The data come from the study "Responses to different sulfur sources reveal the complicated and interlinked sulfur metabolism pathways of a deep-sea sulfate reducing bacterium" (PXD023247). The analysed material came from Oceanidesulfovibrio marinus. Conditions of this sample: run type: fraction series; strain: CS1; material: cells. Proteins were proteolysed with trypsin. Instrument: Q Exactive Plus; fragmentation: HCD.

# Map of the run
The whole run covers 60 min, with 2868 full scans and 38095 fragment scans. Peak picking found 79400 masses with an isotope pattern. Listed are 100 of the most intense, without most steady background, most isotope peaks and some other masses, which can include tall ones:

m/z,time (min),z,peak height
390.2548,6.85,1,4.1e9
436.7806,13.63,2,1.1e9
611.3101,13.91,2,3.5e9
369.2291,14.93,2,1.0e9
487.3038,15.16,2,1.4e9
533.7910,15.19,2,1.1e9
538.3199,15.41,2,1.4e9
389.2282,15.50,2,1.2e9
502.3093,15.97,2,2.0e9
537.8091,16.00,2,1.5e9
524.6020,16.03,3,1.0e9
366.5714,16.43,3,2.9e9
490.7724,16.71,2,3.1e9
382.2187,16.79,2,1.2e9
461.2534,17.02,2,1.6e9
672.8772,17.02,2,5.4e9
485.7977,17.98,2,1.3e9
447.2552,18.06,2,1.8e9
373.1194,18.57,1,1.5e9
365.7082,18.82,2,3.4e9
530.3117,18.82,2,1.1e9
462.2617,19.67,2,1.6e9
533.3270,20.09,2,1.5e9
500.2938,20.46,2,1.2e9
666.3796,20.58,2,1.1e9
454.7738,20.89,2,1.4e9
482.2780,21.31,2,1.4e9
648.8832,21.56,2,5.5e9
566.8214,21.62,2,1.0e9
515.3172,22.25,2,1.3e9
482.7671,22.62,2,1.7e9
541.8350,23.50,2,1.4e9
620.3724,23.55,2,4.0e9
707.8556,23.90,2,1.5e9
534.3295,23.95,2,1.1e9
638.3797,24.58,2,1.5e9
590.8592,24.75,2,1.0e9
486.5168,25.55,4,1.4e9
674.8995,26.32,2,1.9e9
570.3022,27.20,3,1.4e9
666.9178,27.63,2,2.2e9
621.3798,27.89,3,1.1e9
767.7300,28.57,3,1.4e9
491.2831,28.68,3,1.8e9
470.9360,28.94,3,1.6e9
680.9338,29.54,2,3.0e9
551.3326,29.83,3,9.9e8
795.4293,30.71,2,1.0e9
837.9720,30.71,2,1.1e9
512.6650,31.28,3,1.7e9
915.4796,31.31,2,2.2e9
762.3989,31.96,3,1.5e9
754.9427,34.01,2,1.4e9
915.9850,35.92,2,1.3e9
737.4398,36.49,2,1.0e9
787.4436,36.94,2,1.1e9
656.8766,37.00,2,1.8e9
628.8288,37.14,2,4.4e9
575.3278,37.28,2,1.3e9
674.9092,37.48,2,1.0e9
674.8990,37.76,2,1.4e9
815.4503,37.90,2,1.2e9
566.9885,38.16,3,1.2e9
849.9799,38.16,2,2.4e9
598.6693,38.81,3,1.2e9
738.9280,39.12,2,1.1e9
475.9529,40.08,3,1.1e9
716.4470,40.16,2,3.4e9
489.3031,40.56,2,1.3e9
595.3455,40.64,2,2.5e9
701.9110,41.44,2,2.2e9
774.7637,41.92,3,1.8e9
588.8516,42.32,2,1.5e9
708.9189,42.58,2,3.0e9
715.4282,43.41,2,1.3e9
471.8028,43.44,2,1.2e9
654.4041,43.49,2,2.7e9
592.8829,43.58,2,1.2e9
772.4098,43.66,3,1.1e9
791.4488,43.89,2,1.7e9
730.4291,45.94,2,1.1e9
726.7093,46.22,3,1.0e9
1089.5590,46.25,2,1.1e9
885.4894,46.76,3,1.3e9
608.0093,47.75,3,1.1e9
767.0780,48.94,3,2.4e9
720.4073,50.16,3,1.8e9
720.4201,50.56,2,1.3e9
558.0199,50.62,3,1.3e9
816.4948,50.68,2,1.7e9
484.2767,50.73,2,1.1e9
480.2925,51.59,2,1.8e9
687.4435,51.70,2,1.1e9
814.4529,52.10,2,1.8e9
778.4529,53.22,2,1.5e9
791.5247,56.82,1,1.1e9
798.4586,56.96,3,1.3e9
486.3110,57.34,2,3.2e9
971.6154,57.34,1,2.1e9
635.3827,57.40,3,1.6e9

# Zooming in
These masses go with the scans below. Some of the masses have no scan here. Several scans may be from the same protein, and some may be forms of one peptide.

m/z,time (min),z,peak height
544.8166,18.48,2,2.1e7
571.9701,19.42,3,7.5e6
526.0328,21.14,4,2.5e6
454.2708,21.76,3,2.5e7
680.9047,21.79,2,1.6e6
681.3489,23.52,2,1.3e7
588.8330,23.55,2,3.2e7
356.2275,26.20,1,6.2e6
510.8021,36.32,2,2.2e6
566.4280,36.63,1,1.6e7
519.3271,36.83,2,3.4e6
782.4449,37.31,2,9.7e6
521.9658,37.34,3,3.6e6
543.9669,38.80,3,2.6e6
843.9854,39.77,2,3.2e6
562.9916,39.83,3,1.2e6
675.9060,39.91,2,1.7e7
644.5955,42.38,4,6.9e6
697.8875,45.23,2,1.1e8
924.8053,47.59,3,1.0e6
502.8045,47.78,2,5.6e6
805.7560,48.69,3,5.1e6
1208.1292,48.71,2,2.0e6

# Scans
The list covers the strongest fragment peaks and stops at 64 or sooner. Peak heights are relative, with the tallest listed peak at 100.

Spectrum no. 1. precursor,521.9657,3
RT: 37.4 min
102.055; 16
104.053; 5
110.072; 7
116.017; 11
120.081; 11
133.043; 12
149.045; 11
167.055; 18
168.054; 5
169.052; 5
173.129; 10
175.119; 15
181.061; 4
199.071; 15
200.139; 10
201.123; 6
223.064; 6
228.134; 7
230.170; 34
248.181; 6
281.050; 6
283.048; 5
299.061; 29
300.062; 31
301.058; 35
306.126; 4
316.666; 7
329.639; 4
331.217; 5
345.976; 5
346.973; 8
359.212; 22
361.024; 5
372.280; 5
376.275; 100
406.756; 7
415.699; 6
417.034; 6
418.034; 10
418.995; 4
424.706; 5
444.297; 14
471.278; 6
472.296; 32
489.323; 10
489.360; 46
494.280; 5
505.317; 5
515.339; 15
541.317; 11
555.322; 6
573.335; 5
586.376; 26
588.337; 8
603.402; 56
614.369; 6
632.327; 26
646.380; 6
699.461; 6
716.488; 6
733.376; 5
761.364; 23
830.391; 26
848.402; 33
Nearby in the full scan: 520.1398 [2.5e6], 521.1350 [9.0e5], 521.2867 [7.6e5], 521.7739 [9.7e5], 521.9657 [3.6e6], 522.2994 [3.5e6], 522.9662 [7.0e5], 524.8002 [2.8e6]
What each peak is: 376.28 = y(1) +K(tmt) | 489.36 = y(2) +L | 603.40 = y(3) +N | 716.49 = y(4) +L | 359.21 = b(1) +(tmt)-E | 472.30 = b(2) +L | 632.33 = b(3) +C(cam) | 761.36 = b(4) +E | 848.40 = b(5) +S | 586.38 = y(3)-NH3 | 699.46 = y(4)-NH3 | 830.39 = b(5)-H2O | 331.22 = a(1) | 733.38 = a(4) | 173.13 = internal SL-CO | 200.14 = internal LN-CO | 201.12 = internal SL | 228.13 = internal LN | 102.06 = immonium E | 133.04 = immonium C(cam) | 230.17 = whole tag
Best candidate: (tmt)-ELC(cam)ESLNLK(tmt)
Conf.: almost certain

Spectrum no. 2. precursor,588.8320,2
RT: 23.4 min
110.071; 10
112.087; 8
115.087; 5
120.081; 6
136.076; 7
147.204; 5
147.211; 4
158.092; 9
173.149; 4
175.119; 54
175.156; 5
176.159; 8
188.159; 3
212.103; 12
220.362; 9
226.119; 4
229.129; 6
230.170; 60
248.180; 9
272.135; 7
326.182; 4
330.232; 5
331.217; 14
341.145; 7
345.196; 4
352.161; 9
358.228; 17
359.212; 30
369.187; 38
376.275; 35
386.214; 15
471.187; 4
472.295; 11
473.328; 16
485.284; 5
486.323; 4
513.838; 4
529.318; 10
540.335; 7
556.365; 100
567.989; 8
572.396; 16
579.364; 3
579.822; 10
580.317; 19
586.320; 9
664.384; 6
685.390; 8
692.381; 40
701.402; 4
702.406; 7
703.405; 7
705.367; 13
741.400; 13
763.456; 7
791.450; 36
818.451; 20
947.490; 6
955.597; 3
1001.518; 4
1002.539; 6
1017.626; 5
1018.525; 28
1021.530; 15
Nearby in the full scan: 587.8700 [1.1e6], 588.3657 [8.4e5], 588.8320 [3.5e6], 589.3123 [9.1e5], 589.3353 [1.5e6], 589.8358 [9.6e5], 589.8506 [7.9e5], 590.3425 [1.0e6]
What each peak is: 175.12 = y(1) +R | 386.21 = y(3) +PN | 485.28 = y(4) +V | 705.37 = y(6) +GY | 818.45 = y(7) +L | 359.21 = b(1) +(tmt)-E | 472.30 = b(2) +L | 529.32 = b(3) +G | 692.38 = b(4) +Y | 791.45 = b(5) +V | 1002.54 = b(7) +PN | 158.09 = y(1)-NH3 | 272.14 = y(2)-NH3 | 369.19 = y(3)-NH3 | 331.22 = a(1) | 664.38 = a(4) | 763.46 = a(5) | 579.82 = precursor-H2O++ | 580.32 = precursor-NH3++ | 112.09 = immonium R-NH3 | 136.08 = immonium Y | 230.17 = whole tag
Best candidate: (tmt)-ELGYVPNR
Conf.: almost certain

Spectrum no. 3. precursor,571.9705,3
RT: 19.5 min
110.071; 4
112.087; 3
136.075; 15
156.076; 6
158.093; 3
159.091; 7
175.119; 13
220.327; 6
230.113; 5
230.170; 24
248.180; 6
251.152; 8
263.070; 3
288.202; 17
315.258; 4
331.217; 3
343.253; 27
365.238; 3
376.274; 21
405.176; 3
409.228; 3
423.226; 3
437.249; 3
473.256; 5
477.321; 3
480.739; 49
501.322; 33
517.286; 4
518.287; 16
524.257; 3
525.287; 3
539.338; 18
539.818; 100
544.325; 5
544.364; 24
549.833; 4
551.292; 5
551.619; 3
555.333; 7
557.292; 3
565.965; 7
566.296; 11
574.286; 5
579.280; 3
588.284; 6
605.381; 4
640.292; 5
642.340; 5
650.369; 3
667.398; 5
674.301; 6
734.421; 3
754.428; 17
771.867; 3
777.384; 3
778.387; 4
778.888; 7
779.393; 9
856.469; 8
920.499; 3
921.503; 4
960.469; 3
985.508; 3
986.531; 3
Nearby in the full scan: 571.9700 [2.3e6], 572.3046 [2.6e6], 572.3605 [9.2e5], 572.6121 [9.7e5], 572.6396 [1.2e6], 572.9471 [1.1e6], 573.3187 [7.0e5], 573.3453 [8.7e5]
What each peak is: 376.27 = y(1) +K(tmt) | 539.34 = y(2) +Y | 667.40 = y(3) +Q | 754.43 = y(4) +S | 251.15 = b(2)++ +(tmt)-RD | 423.23 = b(5)++ +GTW | 960.47 = b(6) +D | 480.74 = b(6)++ | 524.26 = b(7)++ +S | 588.28 = b(8)++ +Q | 650.37 = y(3)-NH3 | 642.34 = b(4)-NH3 | 579.28 = b(8)-H2O++ | 565.97 = precursor-H2O+++ | 566.30 = precursor-NH3+++ | 112.09 = immonium R-NH3 | 136.08 = immonium Y | 159.09 = immonium W | 230.17 = whole tag
Best candidate: (tmt)-RDGTWDSQYK(tmt)
Conf.: almost certain

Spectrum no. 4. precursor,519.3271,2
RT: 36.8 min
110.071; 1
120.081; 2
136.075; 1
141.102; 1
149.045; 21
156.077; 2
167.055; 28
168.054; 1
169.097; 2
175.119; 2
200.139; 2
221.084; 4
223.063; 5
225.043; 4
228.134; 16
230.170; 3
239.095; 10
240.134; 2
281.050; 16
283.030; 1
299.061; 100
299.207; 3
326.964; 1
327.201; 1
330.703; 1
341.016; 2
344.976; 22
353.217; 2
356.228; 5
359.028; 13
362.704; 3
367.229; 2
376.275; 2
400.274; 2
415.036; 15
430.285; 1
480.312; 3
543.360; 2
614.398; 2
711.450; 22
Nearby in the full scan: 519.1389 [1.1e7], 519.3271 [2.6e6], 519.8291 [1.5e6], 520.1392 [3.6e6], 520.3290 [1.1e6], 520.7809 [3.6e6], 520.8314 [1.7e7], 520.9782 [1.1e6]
What each peak is: 175.12 = y(1) +R | 543.36 = y(5) | 614.40 = y(6) +A | 711.45 = y(7) +P | 356.23 = y(7)++ | 228.13 = b(3) +GGL | 327.20 = b(4) +V | 200.14 = a(3) | 299.21 = a(4)
Best candidate: GGLVPAAIIAR
Conf.: almost certain

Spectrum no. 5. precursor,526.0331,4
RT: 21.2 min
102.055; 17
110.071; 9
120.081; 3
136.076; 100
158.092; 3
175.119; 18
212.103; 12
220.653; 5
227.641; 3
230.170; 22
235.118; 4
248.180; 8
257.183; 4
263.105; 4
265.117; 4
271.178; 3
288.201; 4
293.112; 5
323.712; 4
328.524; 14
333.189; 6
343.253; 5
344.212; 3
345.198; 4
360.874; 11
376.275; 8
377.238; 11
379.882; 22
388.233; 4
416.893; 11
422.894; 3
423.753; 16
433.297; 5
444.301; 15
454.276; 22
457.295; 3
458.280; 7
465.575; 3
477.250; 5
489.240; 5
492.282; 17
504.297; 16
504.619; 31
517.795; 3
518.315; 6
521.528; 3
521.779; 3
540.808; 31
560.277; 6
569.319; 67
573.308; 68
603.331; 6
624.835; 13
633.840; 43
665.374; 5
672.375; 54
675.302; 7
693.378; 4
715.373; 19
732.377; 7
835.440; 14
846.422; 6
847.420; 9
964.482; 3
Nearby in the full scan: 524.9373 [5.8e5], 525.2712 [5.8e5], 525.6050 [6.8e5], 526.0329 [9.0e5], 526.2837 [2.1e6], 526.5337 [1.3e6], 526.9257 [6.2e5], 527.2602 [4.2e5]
What each peak is: 175.12 = y(1) +R | 323.71 = y(3)++ +NK(tmt) | 388.23 = y(4)++ +E | 423.75 = y(5)++ +A | 492.28 = y(6)++ +H | 328.52 = y(6)+++ | 540.81 = y(7)++ +P | 360.87 = y(7)+++ | 569.32 = y(8)++ +G | 379.88 = y(8)+++ | 633.84 = y(9)++ +E | 422.89 = y(9)+++ | 715.37 = y(10)++ +Y | 477.25 = y(10)+++ | 343.25 = b(1) +(tmt)-I | 458.28 = b(2) +D | 573.31 = b(3) +D | 672.38 = b(4) +V | 835.44 = b(5) +Y | 964.48 = b(6) +E | 158.09 = y(1)-NH3 | 624.84 = y(9)-H2O++ | 521.53 = precursor-H2O++++ | 521.78 = precursor-NH3++++ | 235.12 = internal PH | 265.12 = internal YE-CO | 293.11 = internal YE | 102.06 = immonium E | 110.07 = immonium H | 136.08 = immonium Y | 230.17 = whole tag
Best candidate: (tmt)-IDDVYEGPHAENK(tmt)R
Conf.: almost certain

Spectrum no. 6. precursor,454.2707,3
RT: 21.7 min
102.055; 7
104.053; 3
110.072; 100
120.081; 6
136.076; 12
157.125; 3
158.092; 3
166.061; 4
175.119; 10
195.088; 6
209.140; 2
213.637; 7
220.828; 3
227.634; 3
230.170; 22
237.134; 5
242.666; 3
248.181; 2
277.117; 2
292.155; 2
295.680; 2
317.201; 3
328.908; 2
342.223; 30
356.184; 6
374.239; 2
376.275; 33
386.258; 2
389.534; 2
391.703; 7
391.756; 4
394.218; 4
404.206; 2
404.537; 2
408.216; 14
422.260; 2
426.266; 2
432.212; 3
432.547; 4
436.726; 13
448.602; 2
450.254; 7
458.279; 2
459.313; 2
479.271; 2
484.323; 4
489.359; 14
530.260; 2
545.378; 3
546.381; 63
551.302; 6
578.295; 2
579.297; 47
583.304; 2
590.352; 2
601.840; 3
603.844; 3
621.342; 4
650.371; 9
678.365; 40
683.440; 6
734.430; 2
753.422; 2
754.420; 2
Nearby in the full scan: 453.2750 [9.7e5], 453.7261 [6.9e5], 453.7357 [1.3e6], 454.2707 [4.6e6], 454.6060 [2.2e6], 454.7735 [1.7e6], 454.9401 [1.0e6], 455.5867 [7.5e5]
What each peak is: 376.28 = y(1) +K(tmt) | 489.36 = y(2) +I | 546.38 = y(3) +G | 683.44 = y(4) +H | 342.22 = y(4)++ | 391.76 = y(5)++ +V | 450.25 = b(2) +(tmt)-GY | 579.30 = b(3) +E | 678.37 = b(4) +V | 408.22 = b(5)++ +H | 436.73 = b(6)++ +G | 422.26 = a(2) | 551.30 = a(3) | 650.37 = a(4) | 195.09 = internal HG | 209.14 = internal VH-CO | 237.13 = internal VH | 102.06 = immonium E | 110.07 = immonium H | 136.08 = immonium Y | 230.17 = whole tag
Best candidate: (tmt)-GYEVHGIK(tmt)
Conf.: more likely than not
Alternative assignments: (tmt)-GYEVHGLK(tmt) [less likely]

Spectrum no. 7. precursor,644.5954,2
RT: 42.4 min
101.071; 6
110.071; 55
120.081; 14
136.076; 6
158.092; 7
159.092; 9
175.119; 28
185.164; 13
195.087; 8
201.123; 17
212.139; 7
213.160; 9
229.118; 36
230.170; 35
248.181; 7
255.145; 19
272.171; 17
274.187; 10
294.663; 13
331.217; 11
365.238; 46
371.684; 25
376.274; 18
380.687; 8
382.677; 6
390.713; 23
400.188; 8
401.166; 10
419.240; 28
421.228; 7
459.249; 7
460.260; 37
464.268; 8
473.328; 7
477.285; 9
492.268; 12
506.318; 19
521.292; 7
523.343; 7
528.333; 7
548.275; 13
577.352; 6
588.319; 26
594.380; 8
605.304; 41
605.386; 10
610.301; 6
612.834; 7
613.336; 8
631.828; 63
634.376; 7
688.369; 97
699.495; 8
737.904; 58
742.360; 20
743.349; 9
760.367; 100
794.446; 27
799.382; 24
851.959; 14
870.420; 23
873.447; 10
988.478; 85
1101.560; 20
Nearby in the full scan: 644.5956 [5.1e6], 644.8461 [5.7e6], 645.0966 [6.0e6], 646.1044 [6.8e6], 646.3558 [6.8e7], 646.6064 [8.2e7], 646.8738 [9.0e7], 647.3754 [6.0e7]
What each peak is: no assignments
Best candidate: unknown

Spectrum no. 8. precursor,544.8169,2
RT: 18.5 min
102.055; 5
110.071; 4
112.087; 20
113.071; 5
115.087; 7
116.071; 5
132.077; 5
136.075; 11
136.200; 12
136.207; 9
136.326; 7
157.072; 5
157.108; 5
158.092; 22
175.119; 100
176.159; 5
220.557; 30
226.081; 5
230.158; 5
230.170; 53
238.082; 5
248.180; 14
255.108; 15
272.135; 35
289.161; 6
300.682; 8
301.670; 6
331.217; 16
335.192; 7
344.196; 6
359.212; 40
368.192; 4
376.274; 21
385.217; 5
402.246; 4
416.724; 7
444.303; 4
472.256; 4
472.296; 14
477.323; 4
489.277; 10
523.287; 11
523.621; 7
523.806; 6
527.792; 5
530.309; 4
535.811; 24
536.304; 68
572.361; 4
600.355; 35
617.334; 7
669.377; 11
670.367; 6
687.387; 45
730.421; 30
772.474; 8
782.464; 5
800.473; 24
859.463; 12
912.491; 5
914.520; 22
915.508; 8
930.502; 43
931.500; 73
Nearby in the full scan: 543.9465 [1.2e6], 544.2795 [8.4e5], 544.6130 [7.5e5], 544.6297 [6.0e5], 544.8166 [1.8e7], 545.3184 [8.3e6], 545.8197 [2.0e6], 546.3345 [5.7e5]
What each peak is: 175.12 = y(1) +R | 289.16 = y(2) +N | 402.25 = y(3) +L | 489.28 = y(4) +S | 617.33 = y(5) +Q | 730.42 = y(6) +L | 359.21 = b(1) +(tmt)-E | 472.30 = b(2) +L | 600.36 = b(3) +Q | 687.39 = b(4) +S | 800.47 = b(5) +L | 914.52 = b(6) +N | 157.11 = y(1)-H2O | 158.09 = y(1)-NH3 | 272.14 = y(2)-NH3 | 385.22 = y(3)-NH3 | 669.38 = b(4)-H2O | 782.46 = b(5)-H2O | 331.22 = a(1) | 444.30 = a(2) | 572.36 = a(3) | 772.47 = a(5) | 535.81 = precursor-H2O++ | 536.30 = precursor-NH3++ | 102.06 = immonium E | 112.09 = immonium R-NH3 | 230.17 = whole tag
Best candidate: (tmt)-ELQSLNR
Conf.: almost certain

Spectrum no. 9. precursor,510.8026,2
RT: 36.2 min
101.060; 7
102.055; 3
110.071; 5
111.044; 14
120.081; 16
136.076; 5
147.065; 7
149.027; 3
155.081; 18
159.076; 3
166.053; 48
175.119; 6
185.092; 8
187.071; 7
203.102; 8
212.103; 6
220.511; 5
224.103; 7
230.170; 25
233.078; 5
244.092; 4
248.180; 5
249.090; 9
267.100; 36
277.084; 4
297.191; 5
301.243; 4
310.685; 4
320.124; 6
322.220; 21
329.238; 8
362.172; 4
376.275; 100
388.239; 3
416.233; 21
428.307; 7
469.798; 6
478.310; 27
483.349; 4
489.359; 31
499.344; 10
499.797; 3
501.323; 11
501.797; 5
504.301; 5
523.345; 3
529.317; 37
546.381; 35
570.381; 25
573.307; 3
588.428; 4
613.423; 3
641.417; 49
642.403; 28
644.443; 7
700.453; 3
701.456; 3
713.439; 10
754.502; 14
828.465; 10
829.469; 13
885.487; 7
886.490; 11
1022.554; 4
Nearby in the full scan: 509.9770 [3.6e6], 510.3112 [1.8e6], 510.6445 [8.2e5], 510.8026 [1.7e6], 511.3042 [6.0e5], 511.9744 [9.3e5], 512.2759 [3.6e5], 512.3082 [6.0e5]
What each peak is: 166.05 = y(1) +M(ox) | 267.10 = y(2) +T | 329.24 = b(1) +(tmt)-V | 428.31 = b(2) +V | 499.34 = b(3) +A | 570.38 = b(4) +A | 641.42 = b(5) +A | 754.50 = b(6) +L | 102.06 = y(1)-CH4SO | 203.10 = y(2)-CH4SO | 249.09 = y(2)-H2O | 362.17 = y(3)-H2O | 301.24 = a(1) | 613.42 = a(5) | 501.80 = precursor-H2O++ | 230.17 = whole tag
Best candidate: (tmt)-VVAAALTM(ox)
Conf.: almost certain

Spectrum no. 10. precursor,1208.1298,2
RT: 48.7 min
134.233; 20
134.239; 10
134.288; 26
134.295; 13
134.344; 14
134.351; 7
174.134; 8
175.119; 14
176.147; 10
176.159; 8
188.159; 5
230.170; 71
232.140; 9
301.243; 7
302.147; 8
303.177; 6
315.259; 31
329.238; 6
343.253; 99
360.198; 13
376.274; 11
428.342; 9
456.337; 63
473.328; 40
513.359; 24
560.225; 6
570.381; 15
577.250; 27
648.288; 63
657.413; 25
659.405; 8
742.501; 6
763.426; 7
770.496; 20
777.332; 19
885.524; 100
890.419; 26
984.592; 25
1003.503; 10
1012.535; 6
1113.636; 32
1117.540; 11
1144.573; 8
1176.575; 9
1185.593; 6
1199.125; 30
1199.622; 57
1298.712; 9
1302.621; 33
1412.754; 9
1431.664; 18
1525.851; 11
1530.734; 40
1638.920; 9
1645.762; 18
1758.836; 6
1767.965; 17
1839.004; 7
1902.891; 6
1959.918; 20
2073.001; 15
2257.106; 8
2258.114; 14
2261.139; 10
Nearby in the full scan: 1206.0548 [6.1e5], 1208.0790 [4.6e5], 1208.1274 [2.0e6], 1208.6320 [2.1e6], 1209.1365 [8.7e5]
What each peak is: 175.12 = y(1) +R | 232.14 = y(2) +G | 303.18 = y(3) +A | 360.20 = y(4) +G | 577.25 = y(6) +GC(cam) | 648.29 = y(7) +A | 777.33 = y(8) +E | 890.42 = y(9) +L | 1003.50 = y(10) +I | 1117.54 = y(11) +N | 1302.62 = y(13) +GQ | 1431.66 = y(14) +E | 1530.73 = y(15) +V | 1645.76 = y(16) +D | 1758.84 = y(17) +I | 1902.89 = y(19) +GS | 1959.92 = y(20) +G | 2073.00 = y(21) +L | 343.25 = b(1) +(tmt)-L | 456.34 = b(2) +L | 513.36 = b(3) +G | 570.38 = b(4) +G | 657.41 = b(5) +S | 770.50 = b(6) +I | 885.52 = b(7) +D | 984.59 = b(8) +V | 1113.64 = b(9) +E | 1298.71 = b(11) +GQ | 1412.75 = b(12) +N | 1525.85 = b(13) +I | 1638.92 = b(14) +L | 1767.97 = b(15) +E | 1839.00 = b(16) +A | 560.23 = y(6)-NH3 | 315.26 = a(1) | 428.34 = a(2) | 742.50 = a(6) | 1199.13 = precursor-H2O++ | 1199.62 = precursor-NH3++ | 230.17 = whole tag
Best candidate: (tmt)-LLGGSIDVEGQNILEAGC(cam)GAGR
Conf.: almost certain

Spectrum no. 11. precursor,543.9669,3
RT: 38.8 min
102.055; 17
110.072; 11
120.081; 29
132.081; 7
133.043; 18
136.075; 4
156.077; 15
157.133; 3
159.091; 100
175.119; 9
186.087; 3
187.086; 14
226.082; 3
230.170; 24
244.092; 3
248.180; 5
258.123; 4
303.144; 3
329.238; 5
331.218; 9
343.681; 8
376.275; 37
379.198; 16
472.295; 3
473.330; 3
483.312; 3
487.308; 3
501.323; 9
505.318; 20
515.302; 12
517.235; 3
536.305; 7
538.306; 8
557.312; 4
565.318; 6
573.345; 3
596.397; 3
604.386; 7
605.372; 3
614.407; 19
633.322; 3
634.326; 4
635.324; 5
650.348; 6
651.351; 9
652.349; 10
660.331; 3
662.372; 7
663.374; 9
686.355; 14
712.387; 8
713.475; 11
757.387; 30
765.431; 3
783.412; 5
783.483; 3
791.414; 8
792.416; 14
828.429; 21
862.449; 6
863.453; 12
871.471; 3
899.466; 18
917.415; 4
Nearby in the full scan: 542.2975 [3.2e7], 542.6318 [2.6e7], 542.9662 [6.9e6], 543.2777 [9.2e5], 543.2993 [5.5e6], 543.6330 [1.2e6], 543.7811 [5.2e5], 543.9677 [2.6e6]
What each peak is: 175.12 = y(1) +R | 660.33 = y(5) | 757.39 = y(6) +P | 379.20 = y(6)++ | 917.42 = y(7) +C(cam) | 501.32 = b(3) +(tmt)-ALS | 614.41 = b(4) +L | 713.48 = b(5) +V | 483.31 = b(3)-H2O | 596.40 = b(4)-H2O | 473.33 = a(3) | 102.06 = immonium E | 133.04 = immonium C(cam) | 230.17 = whole tag
Best candidate: (tmt)-ALSLVC(cam)PDEQIR
Conf.: highly likely

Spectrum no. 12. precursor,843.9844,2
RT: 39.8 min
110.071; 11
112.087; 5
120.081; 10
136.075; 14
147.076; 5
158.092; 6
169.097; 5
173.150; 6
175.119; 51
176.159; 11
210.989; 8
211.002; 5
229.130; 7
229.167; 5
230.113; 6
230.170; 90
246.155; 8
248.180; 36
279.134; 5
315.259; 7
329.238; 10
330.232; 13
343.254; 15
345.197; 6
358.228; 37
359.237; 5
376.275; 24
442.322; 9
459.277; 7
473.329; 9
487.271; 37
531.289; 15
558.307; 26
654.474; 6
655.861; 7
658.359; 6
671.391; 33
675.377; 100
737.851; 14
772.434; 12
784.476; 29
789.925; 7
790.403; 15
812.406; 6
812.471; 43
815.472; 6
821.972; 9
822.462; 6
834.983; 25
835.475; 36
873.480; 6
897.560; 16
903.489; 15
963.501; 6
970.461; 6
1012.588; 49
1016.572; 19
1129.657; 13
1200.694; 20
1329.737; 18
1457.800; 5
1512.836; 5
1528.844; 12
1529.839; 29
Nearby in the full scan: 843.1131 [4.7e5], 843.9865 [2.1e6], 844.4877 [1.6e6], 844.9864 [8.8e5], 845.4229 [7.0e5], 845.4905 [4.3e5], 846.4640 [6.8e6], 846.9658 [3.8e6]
What each peak is: 175.12 = y(1) +R | 246.16 = y(2) +A | 359.24 = y(3) +I | 675.38 = y(6) +TQS | 790.40 = y(7) +D | 903.49 = y(8) +L | 1016.57 = y(9) +L | 1129.66 = y(10) +L | 1200.69 = y(11) +A | 1329.74 = y(12) +E | 358.23 = b(1) +(tmt)-Q | 487.27 = b(2) +E | 558.31 = b(3) +A | 671.39 = b(4) +L | 784.48 = b(5) +L | 897.56 = b(6) +L | 1012.59 = b(7) +D | 1512.84 = b(12) | 158.09 = y(1)-NH3 | 229.13 = y(2)-NH3 | 330.23 = a(1) | 459.28 = a(2) | 834.98 = precursor-H2O++ | 835.48 = precursor-NH3++ | 230.11 = internal TQ | 112.09 = immonium R-NH3 | 230.17 = whole tag
Best candidate: (tmt)-QEALLLDTQSIAR
Conf.: almost certain

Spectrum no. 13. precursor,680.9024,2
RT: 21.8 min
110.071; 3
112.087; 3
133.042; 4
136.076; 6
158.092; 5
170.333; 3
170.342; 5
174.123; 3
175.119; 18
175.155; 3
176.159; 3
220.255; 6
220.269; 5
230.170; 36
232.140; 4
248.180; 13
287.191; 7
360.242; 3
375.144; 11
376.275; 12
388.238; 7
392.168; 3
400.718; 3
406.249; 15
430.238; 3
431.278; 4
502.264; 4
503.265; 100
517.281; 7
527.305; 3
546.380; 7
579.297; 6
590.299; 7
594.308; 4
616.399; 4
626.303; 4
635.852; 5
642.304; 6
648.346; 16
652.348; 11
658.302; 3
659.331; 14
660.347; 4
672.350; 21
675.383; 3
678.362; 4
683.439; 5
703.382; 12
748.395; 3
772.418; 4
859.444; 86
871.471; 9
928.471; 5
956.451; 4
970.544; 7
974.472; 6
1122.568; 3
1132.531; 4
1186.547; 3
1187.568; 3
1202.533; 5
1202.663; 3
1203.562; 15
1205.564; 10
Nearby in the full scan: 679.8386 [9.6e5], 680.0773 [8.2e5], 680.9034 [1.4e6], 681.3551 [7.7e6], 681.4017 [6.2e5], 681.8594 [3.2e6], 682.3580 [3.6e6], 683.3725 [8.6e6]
What each peak is: 376.28 = y(1) +K(tmt) | 546.38 = y(3) +GI | 683.44 = y(4) +H | 287.19 = b(1) +(tmt)-G | 579.30 = b(3) +YE | 678.36 = b(4) +V | 110.07 = immonium H | 136.08 = immonium Y | 230.17 = whole tag
Best candidate: (tmt)-GYEVHGIK(tmt)
Conf.: more likely than not
Alternative assignments: (tmt)-GYEVHGLK(tmt) [less likely]

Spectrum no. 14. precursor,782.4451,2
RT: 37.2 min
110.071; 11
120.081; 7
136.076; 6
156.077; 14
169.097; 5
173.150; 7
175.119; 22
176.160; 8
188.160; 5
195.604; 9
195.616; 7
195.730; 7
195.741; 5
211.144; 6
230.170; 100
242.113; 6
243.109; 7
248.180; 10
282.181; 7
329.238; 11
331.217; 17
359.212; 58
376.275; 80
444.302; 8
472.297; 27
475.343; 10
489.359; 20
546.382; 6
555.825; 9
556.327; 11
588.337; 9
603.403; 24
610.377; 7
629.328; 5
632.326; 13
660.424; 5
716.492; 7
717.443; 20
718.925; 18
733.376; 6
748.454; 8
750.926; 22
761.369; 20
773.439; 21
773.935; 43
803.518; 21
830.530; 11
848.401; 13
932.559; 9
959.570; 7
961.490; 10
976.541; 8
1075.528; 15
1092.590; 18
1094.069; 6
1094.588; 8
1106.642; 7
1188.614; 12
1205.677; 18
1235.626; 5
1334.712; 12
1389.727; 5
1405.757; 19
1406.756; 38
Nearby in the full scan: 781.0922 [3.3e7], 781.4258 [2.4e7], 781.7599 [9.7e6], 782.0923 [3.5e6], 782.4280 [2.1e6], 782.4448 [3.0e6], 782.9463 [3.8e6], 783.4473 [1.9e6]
Same neutral mass as scan 1, in a different charge state and at about the same time. The peaks in common include scan 1's b(2), b(3), b(4), b(5), y(1), y(2), y(3) and y(4).
What each peak is: 376.28 = y(1) +K(tmt) | 489.36 = y(2) +L | 603.40 = y(3) +N | 716.49 = y(4) +L | 803.52 = y(5) +S | 932.56 = y(6) +E | 1092.59 = y(7) +C(cam) | 1205.68 = y(8) +L | 359.21 = b(1) +(tmt)-E | 472.30 = b(2) +L | 632.33 = b(3) +C(cam) | 761.37 = b(4) +E | 848.40 = b(5) +S | 961.49 = b(6) +L | 1075.53 = b(7) +N | 1188.61 = b(8) +L | 331.22 = a(1) | 444.30 = a(2) | 733.38 = a(4) | 773.44 = precursor-H2O++ | 773.94 = precursor-NH3++ | 230.17 = whole tag
Best candidate: (tmt)-ELC(cam)ESLNLK(tmt)
Conf.: almost certain

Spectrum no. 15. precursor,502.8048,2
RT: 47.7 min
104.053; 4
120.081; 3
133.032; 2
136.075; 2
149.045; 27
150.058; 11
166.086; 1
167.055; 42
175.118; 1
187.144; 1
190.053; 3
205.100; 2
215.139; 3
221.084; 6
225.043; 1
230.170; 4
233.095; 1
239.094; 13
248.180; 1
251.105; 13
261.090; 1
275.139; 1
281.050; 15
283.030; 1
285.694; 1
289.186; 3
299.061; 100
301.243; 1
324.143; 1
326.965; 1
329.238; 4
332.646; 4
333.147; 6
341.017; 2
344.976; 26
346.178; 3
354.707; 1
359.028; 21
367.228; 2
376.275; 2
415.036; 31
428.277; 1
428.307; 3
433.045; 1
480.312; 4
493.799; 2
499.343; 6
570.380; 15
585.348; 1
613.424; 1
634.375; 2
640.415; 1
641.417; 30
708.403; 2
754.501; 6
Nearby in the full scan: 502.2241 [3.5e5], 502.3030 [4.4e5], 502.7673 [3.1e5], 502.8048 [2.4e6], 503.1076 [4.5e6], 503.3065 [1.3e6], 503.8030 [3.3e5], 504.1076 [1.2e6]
Against scan 9, this peptide measures about 16.00 Da lighter. Recurring here: scan 9's b(1), b(2), b(3), b(4), b(5) and b(6). Shifted by that mass: that scan's y(1) to 150.06, y(2) to 251.11.
What each peak is: 150.06 = y(1) +M | 251.11 = y(2) +T | 329.24 = b(1) +(tmt)-V | 428.31 = b(2) +V | 499.34 = b(3) +A | 570.38 = b(4) +A | 641.42 = b(5) +A | 754.50 = b(6) +L | 233.10 = y(2)-H2O | 346.18 = y(3)-H2O | 301.24 = a(1) | 613.42 = a(5) | 493.80 = precursor-H2O++ | 104.05 = immonium M | 230.17 = whole tag
Best candidate: (tmt)-VVAAALTM
Conf.: almost certain

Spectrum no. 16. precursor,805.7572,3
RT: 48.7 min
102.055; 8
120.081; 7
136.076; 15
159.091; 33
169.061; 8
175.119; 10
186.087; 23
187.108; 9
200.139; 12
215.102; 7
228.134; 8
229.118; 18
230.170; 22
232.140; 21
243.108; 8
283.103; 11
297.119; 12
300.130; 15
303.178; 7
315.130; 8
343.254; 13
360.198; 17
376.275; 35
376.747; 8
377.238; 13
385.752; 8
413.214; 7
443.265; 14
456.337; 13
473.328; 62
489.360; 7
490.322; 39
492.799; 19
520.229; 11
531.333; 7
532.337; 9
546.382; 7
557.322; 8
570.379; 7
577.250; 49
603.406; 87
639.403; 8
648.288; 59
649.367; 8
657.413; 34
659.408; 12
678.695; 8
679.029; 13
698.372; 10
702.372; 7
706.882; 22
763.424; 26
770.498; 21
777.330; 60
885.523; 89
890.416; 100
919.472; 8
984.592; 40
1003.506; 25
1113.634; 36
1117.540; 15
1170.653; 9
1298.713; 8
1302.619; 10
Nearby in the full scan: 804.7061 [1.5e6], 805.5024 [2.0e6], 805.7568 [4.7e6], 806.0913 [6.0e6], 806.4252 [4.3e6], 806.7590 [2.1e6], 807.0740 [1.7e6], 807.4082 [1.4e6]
The same neutral mass as scan 10, in a different charge state and at about the same time. The peaks in common include scan 10's y(4), y(6), y(7), y(8), y(9), y(10), y(11) and y(13).
What each peak is: 175.12 = y(1) +R | 232.14 = y(2) +G | 303.18 = y(3) +A | 360.20 = y(4) +G | 520.23 = y(5) +C(cam) | 577.25 = y(6) +G | 648.29 = y(7) +A | 777.33 = y(8) +E | 890.42 = y(9) +L | 1003.51 = y(10) +I | 1117.54 = y(11) +N | 1302.62 = y(13) +GQ | 343.25 = b(1) +(tmt)-L | 456.34 = b(2) +L | 570.38 = b(4) +GG | 657.41 = b(5) +S | 770.50 = b(6) +I | 885.52 = b(7) +D | 984.59 = b(8) +V | 1113.63 = b(9) +E | 1170.65 = b(10) +G | 1298.71 = b(11) +Q | 639.40 = b(5)-H2O | 186.09 = internal GQ | 187.11 = internal DV-CO | 200.14 = internal NI-CO | 215.10 = internal DV | 228.13 = internal NI | 229.12 = internal ID | 243.11 = internal QN | 297.12 = internal EGQ-H2O | 300.13 = internal GQN | 315.13 = internal EGQ | 413.21 = internal GQNI | 102.06 = immonium E | 230.17 = whole tag
Best candidate: (tmt)-LLGGSIDVEGQNILEAGC(cam)GAGR
Conf.: almost certain

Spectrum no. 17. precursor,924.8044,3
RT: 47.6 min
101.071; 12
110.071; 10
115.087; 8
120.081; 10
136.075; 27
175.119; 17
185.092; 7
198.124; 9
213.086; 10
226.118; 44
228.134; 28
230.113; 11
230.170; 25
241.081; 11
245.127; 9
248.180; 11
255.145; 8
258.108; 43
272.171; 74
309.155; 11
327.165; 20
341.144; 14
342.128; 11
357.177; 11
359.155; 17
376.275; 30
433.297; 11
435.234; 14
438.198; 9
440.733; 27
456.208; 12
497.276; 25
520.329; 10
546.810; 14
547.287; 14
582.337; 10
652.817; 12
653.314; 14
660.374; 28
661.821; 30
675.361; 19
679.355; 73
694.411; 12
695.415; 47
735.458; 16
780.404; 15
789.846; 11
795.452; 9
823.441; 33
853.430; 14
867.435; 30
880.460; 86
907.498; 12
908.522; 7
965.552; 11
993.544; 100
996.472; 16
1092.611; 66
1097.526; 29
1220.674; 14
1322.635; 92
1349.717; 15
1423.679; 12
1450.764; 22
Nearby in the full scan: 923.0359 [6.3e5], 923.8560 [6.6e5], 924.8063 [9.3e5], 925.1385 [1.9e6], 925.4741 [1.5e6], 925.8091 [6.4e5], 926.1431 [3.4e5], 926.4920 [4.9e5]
What each peak is: 175.12 = y(1) +R | 272.17 = y(2) +P | 435.23 = y(3) +Y | 679.36 = y(5) +PF | 780.40 = y(6) +T | 867.44 = y(7) +S | 996.47 = y(8) +E | 1097.53 = y(9) +T | 1322.64 = y(11) +PQ | 661.82 = y(11)++ | 1423.68 = y(12) +T | 547.29 = b(3) +(tmt)-TSE | 660.37 = b(4) +L | 823.44 = b(5) +Y | 880.46 = b(6) +G | 993.54 = b(7) +L | 1092.61 = b(8) +V | 1220.67 = b(9) +Q | 1349.72 = b(10) +E | 1450.76 = b(11) +T | 255.15 = y(2)-NH3 | 652.82 = y(11)-H2O++ | 653.31 = y(11)-NH3++ | 965.55 = a(7) | 198.12 = internal PQ-CO | 226.12 = internal PQ | 228.13 = internal VQ | 230.11 = internal QT | 245.13 = internal PF | 258.11 = internal QE | 309.16 = internal TPQ-H2O | 327.17 = internal TPQ | 341.14 = internal QET-H2O | 357.18 = internal VQE | 359.16 = internal QET | 456.21 = internal QETP | 101.07 = immonium Q | 120.08 = immonium F | 136.08 = immonium Y | 230.17 = whole tag
Best candidate: (tmt)-TSELYGLVQETPQTESTPFYPR
Conf.: almost certain

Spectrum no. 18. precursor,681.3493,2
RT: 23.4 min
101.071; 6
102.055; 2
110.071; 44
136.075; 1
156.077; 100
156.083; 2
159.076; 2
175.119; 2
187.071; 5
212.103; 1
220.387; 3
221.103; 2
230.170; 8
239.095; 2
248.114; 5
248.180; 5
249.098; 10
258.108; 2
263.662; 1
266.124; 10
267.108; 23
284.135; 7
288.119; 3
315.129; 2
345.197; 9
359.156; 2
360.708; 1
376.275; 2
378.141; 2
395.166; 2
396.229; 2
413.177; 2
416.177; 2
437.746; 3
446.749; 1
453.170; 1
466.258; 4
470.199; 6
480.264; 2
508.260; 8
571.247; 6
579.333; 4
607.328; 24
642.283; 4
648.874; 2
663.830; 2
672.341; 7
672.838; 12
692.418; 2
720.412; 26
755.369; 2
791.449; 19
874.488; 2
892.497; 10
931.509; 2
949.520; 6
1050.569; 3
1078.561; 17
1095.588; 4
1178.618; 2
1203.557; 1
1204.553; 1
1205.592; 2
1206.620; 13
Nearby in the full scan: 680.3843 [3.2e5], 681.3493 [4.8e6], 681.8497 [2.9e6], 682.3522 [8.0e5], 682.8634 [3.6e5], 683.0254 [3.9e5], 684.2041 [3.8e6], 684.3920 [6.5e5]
What each peak is: 156.08 = y(1) +H | 284.14 = y(2) +Q | 413.18 = y(3) +E | 470.20 = y(4) +G | 571.25 = y(5) +T | 642.28 = y(6) +A | 755.37 = y(7) +I | 345.20 = b(1) +(tmt)-D | 508.26 = b(2) +Y | 607.33 = b(3) +V | 720.41 = b(4) +I | 791.45 = b(5) +A | 892.50 = b(6) +T | 949.52 = b(7) +G | 1078.56 = b(8) +E | 1206.62 = b(9) +Q | 266.12 = y(2)-H2O | 267.11 = y(2)-NH3 | 395.17 = y(3)-H2O | 453.17 = y(4)-NH3 | 874.49 = b(6)-H2O | 931.51 = b(7)-H2O | 480.26 = a(2) | 579.33 = a(3) | 692.42 = a(4) | 1050.57 = a(8) | 1178.62 = a(9) | 672.34 = precursor-H2O++ | 672.84 = precursor-NH3++ | 159.08 = internal TG | 187.07 = internal GE | 258.11 = internal EQ | 288.12 = internal TGE | 315.13 = internal GEQ | 359.16 = internal ATGE | 416.18 = internal TGEQ | 101.07 = immonium Q | 102.06 = immonium E | 110.07 = immonium H | 136.08 = immonium Y | 230.17 = whole tag
Best candidate: (tmt)-DYVIATGEQH
Conf.: almost certain

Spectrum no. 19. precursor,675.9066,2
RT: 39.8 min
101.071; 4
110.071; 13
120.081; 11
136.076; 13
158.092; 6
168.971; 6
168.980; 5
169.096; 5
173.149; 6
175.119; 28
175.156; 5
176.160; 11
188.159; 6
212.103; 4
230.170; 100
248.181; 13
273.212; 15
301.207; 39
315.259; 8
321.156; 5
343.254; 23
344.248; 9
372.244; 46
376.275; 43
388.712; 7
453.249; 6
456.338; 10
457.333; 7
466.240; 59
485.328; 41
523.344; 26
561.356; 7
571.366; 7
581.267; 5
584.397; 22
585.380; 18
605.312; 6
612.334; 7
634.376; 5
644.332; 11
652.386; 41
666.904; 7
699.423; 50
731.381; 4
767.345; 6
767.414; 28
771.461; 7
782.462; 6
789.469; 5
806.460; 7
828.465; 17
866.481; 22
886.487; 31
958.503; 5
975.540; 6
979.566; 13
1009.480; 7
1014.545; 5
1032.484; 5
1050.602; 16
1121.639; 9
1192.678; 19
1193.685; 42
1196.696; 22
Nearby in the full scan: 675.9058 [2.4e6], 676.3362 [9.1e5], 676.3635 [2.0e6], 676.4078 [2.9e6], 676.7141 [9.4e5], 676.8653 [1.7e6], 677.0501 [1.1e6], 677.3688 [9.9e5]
What each peak is: 376.28 = y(1) +K(tmt) | 523.34 = y(2) +F | 652.39 = y(3) +E | 767.41 = y(4) +D | 866.48 = y(5) +V | 979.57 = y(6) +L | 1050.60 = y(7) +A | 301.21 = b(1) +(tmt)-A | 372.24 = b(2) +A | 485.33 = b(3) +L | 584.40 = b(4) +V | 699.42 = b(5) +D | 828.47 = b(6) +E | 975.54 = b(7) +F | 634.38 = y(3)-H2O | 273.21 = a(1) | 344.25 = a(2) | 457.33 = a(3) | 666.90 = precursor-H2O++ | 120.08 = immonium F | 230.17 = whole tag
Best candidate: (tmt)-AALVDEFK(tmt)
Conf.: almost certain
Probable second peptide in the scan: (tmt)-LIEWDQYR, charge 2, m/z 676.36; its peaks: 175.12 = y(1) | 456.34 = b(2) | 466.24 = y(3) | 581.27 = y(4) | 585.38 = b(3) | 767.35 = y(5) | 771.46 = b(4) | 886.49 = b(5) | 1014.55 = b(6)

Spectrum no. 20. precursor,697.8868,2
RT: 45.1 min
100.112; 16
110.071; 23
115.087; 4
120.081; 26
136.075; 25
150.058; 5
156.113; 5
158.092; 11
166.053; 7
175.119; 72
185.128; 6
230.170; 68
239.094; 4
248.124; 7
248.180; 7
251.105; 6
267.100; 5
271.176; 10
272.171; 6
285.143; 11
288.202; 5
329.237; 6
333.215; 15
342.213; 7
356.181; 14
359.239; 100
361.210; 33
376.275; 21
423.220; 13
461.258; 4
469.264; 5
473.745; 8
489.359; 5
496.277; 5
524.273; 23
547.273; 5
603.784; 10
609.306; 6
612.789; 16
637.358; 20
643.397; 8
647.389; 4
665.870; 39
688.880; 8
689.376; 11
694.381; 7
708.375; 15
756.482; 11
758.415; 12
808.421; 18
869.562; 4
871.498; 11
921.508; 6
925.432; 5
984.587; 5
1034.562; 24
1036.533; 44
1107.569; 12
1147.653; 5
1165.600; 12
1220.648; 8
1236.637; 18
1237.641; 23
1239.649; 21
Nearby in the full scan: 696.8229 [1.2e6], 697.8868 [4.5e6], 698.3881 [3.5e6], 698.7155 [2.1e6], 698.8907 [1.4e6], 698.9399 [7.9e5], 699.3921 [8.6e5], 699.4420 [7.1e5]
What each peak is: 175.12 = y(1) +R | 288.20 = y(2) +L | 359.24 = y(3) +A | 758.42 = y(7) | 871.50 = y(8) +L | 1034.56 = y(9) +Y | 361.21 = b(1) +(tmt)-M | 524.27 = b(2) +Y | 637.36 = b(3) +L | 694.38 = b(4) +G | 808.42 = b(5) +N | 921.51 = b(6) +L | 1036.53 = b(7) +D | 1107.57 = b(8) +A | 1220.65 = b(9) +L | 158.09 = y(1)-NH3 | 271.18 = y(2)-NH3 | 342.21 = y(3)-NH3 | 333.22 = a(1) | 496.28 = a(2) | 688.88 = precursor-H2O++ | 689.38 = precursor-NH3++ | 185.13 = internal AL | 136.08 = immonium Y | 230.17 = whole tag
Best candidate: (tmt)-MYLGNLDALR
Conf.: almost certain

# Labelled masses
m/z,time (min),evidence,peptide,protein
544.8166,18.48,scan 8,(tmt)-ELQSLNR,Sensory/regulatory protein RpfC (A0A6P1ZF91)
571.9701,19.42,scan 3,(tmt)-RDGTWDSQYK(tmt),GNAT family N-acetyltransferase (A0ABX6NKE5)
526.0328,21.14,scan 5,(tmt)-IDDVYEGPHAENK(tmt)R,gmd
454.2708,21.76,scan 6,(tmt)-GYEVHGIK(tmt) (I or L uncertain),gmd
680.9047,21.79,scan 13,(tmt)-GYEVHGIK(tmt) (I or L uncertain),gmd
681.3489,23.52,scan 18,(tmt)-DYVIATGEQH,gmd
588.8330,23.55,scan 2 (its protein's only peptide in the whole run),(tmt)-ELGYVPNR,LacI family DNA-binding transcriptional regulator (A0ABX6NDW7) (rests on one peptide)
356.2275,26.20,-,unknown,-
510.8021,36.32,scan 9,(tmt)-VVAAALTM(ox),GNAT family N-acetyltransferase (A0ABX6NKE5)
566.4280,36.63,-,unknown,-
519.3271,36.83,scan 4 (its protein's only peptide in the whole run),GGLVPAAIIAR,Xanthine phosphoribosyltransferase (A0A6P1ZLF6) (rests on one peptide)
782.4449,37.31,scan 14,(tmt)-ELC(cam)ESLNLK(tmt),GNAT family N-acetyltransferase (A0ABX6NKE5)
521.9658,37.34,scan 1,(tmt)-ELC(cam)ESLNLK(tmt),GNAT family N-acetyltransferase (A0ABX6NKE5)
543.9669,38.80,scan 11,(tmt)-ALSLVC(cam)PDEQIR,Sensory/regulatory protein RpfC (A0A6P1ZF91)
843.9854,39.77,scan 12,(tmt)-QEALLLDTQSIAR,Sensory/regulatory protein RpfC (A0A6P1ZF91)
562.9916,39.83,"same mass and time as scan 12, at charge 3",(tmt)-QEALLLDTQSIAR,Sensory/regulatory protein RpfC (A0A6P1ZF91)
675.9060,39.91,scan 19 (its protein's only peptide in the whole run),(tmt)-AALVDEFK(tmt),MinD/ParA family protein (A0A6P1ZBG2) (rests on one peptide)
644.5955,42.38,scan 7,unknown,-
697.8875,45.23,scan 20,(tmt)-MYLGNLDALR,gmd
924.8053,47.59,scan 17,(tmt)-TSELYGLVQETPQTESTPFYPR,gmd
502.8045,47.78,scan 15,(tmt)-VVAAALTM,GNAT family N-acetyltransferase (A0ABX6NKE5)
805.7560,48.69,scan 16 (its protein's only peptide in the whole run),(tmt)-LLGGSIDVEGQNILEAGC(cam)GAGR,Class I SAM-dependent methyltransferase (A0ABX6NDH1) (rests on one peptide)
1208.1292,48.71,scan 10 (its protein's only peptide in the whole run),(tmt)-LLGGSIDVEGQNILEAGC(cam)GAGR,Class I SAM-dependent methyltransferase (A0ABX6NDH1) (rests on one peptide)

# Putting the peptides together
- Scans 1, 3, 9, 14 and 15: 3 peptides of GNAT family N-acetyltransferase (E8L03_20065, A0ABX6NKE5). These scans cover residues 63-70, 128-136 and 333-342 of its 511 residues.
- Scans 5, 6, 13, 17, 18 and 20: 5 peptides of GDP-mannose 4,6-dehydratase (gmd, A0A6P1ZKI0). These scans cover residues 26-33, 44-57, 133-154, 216-225 and 248-257 of its 362 residues.
- Scans 8, 11 and 12: 3 peptides of Sensory/regulatory protein RpfC (DQK91_13645, A0A6P1ZF91). These scans cover residues 354-365, 427-433 and 612-624 of its 1236 residues.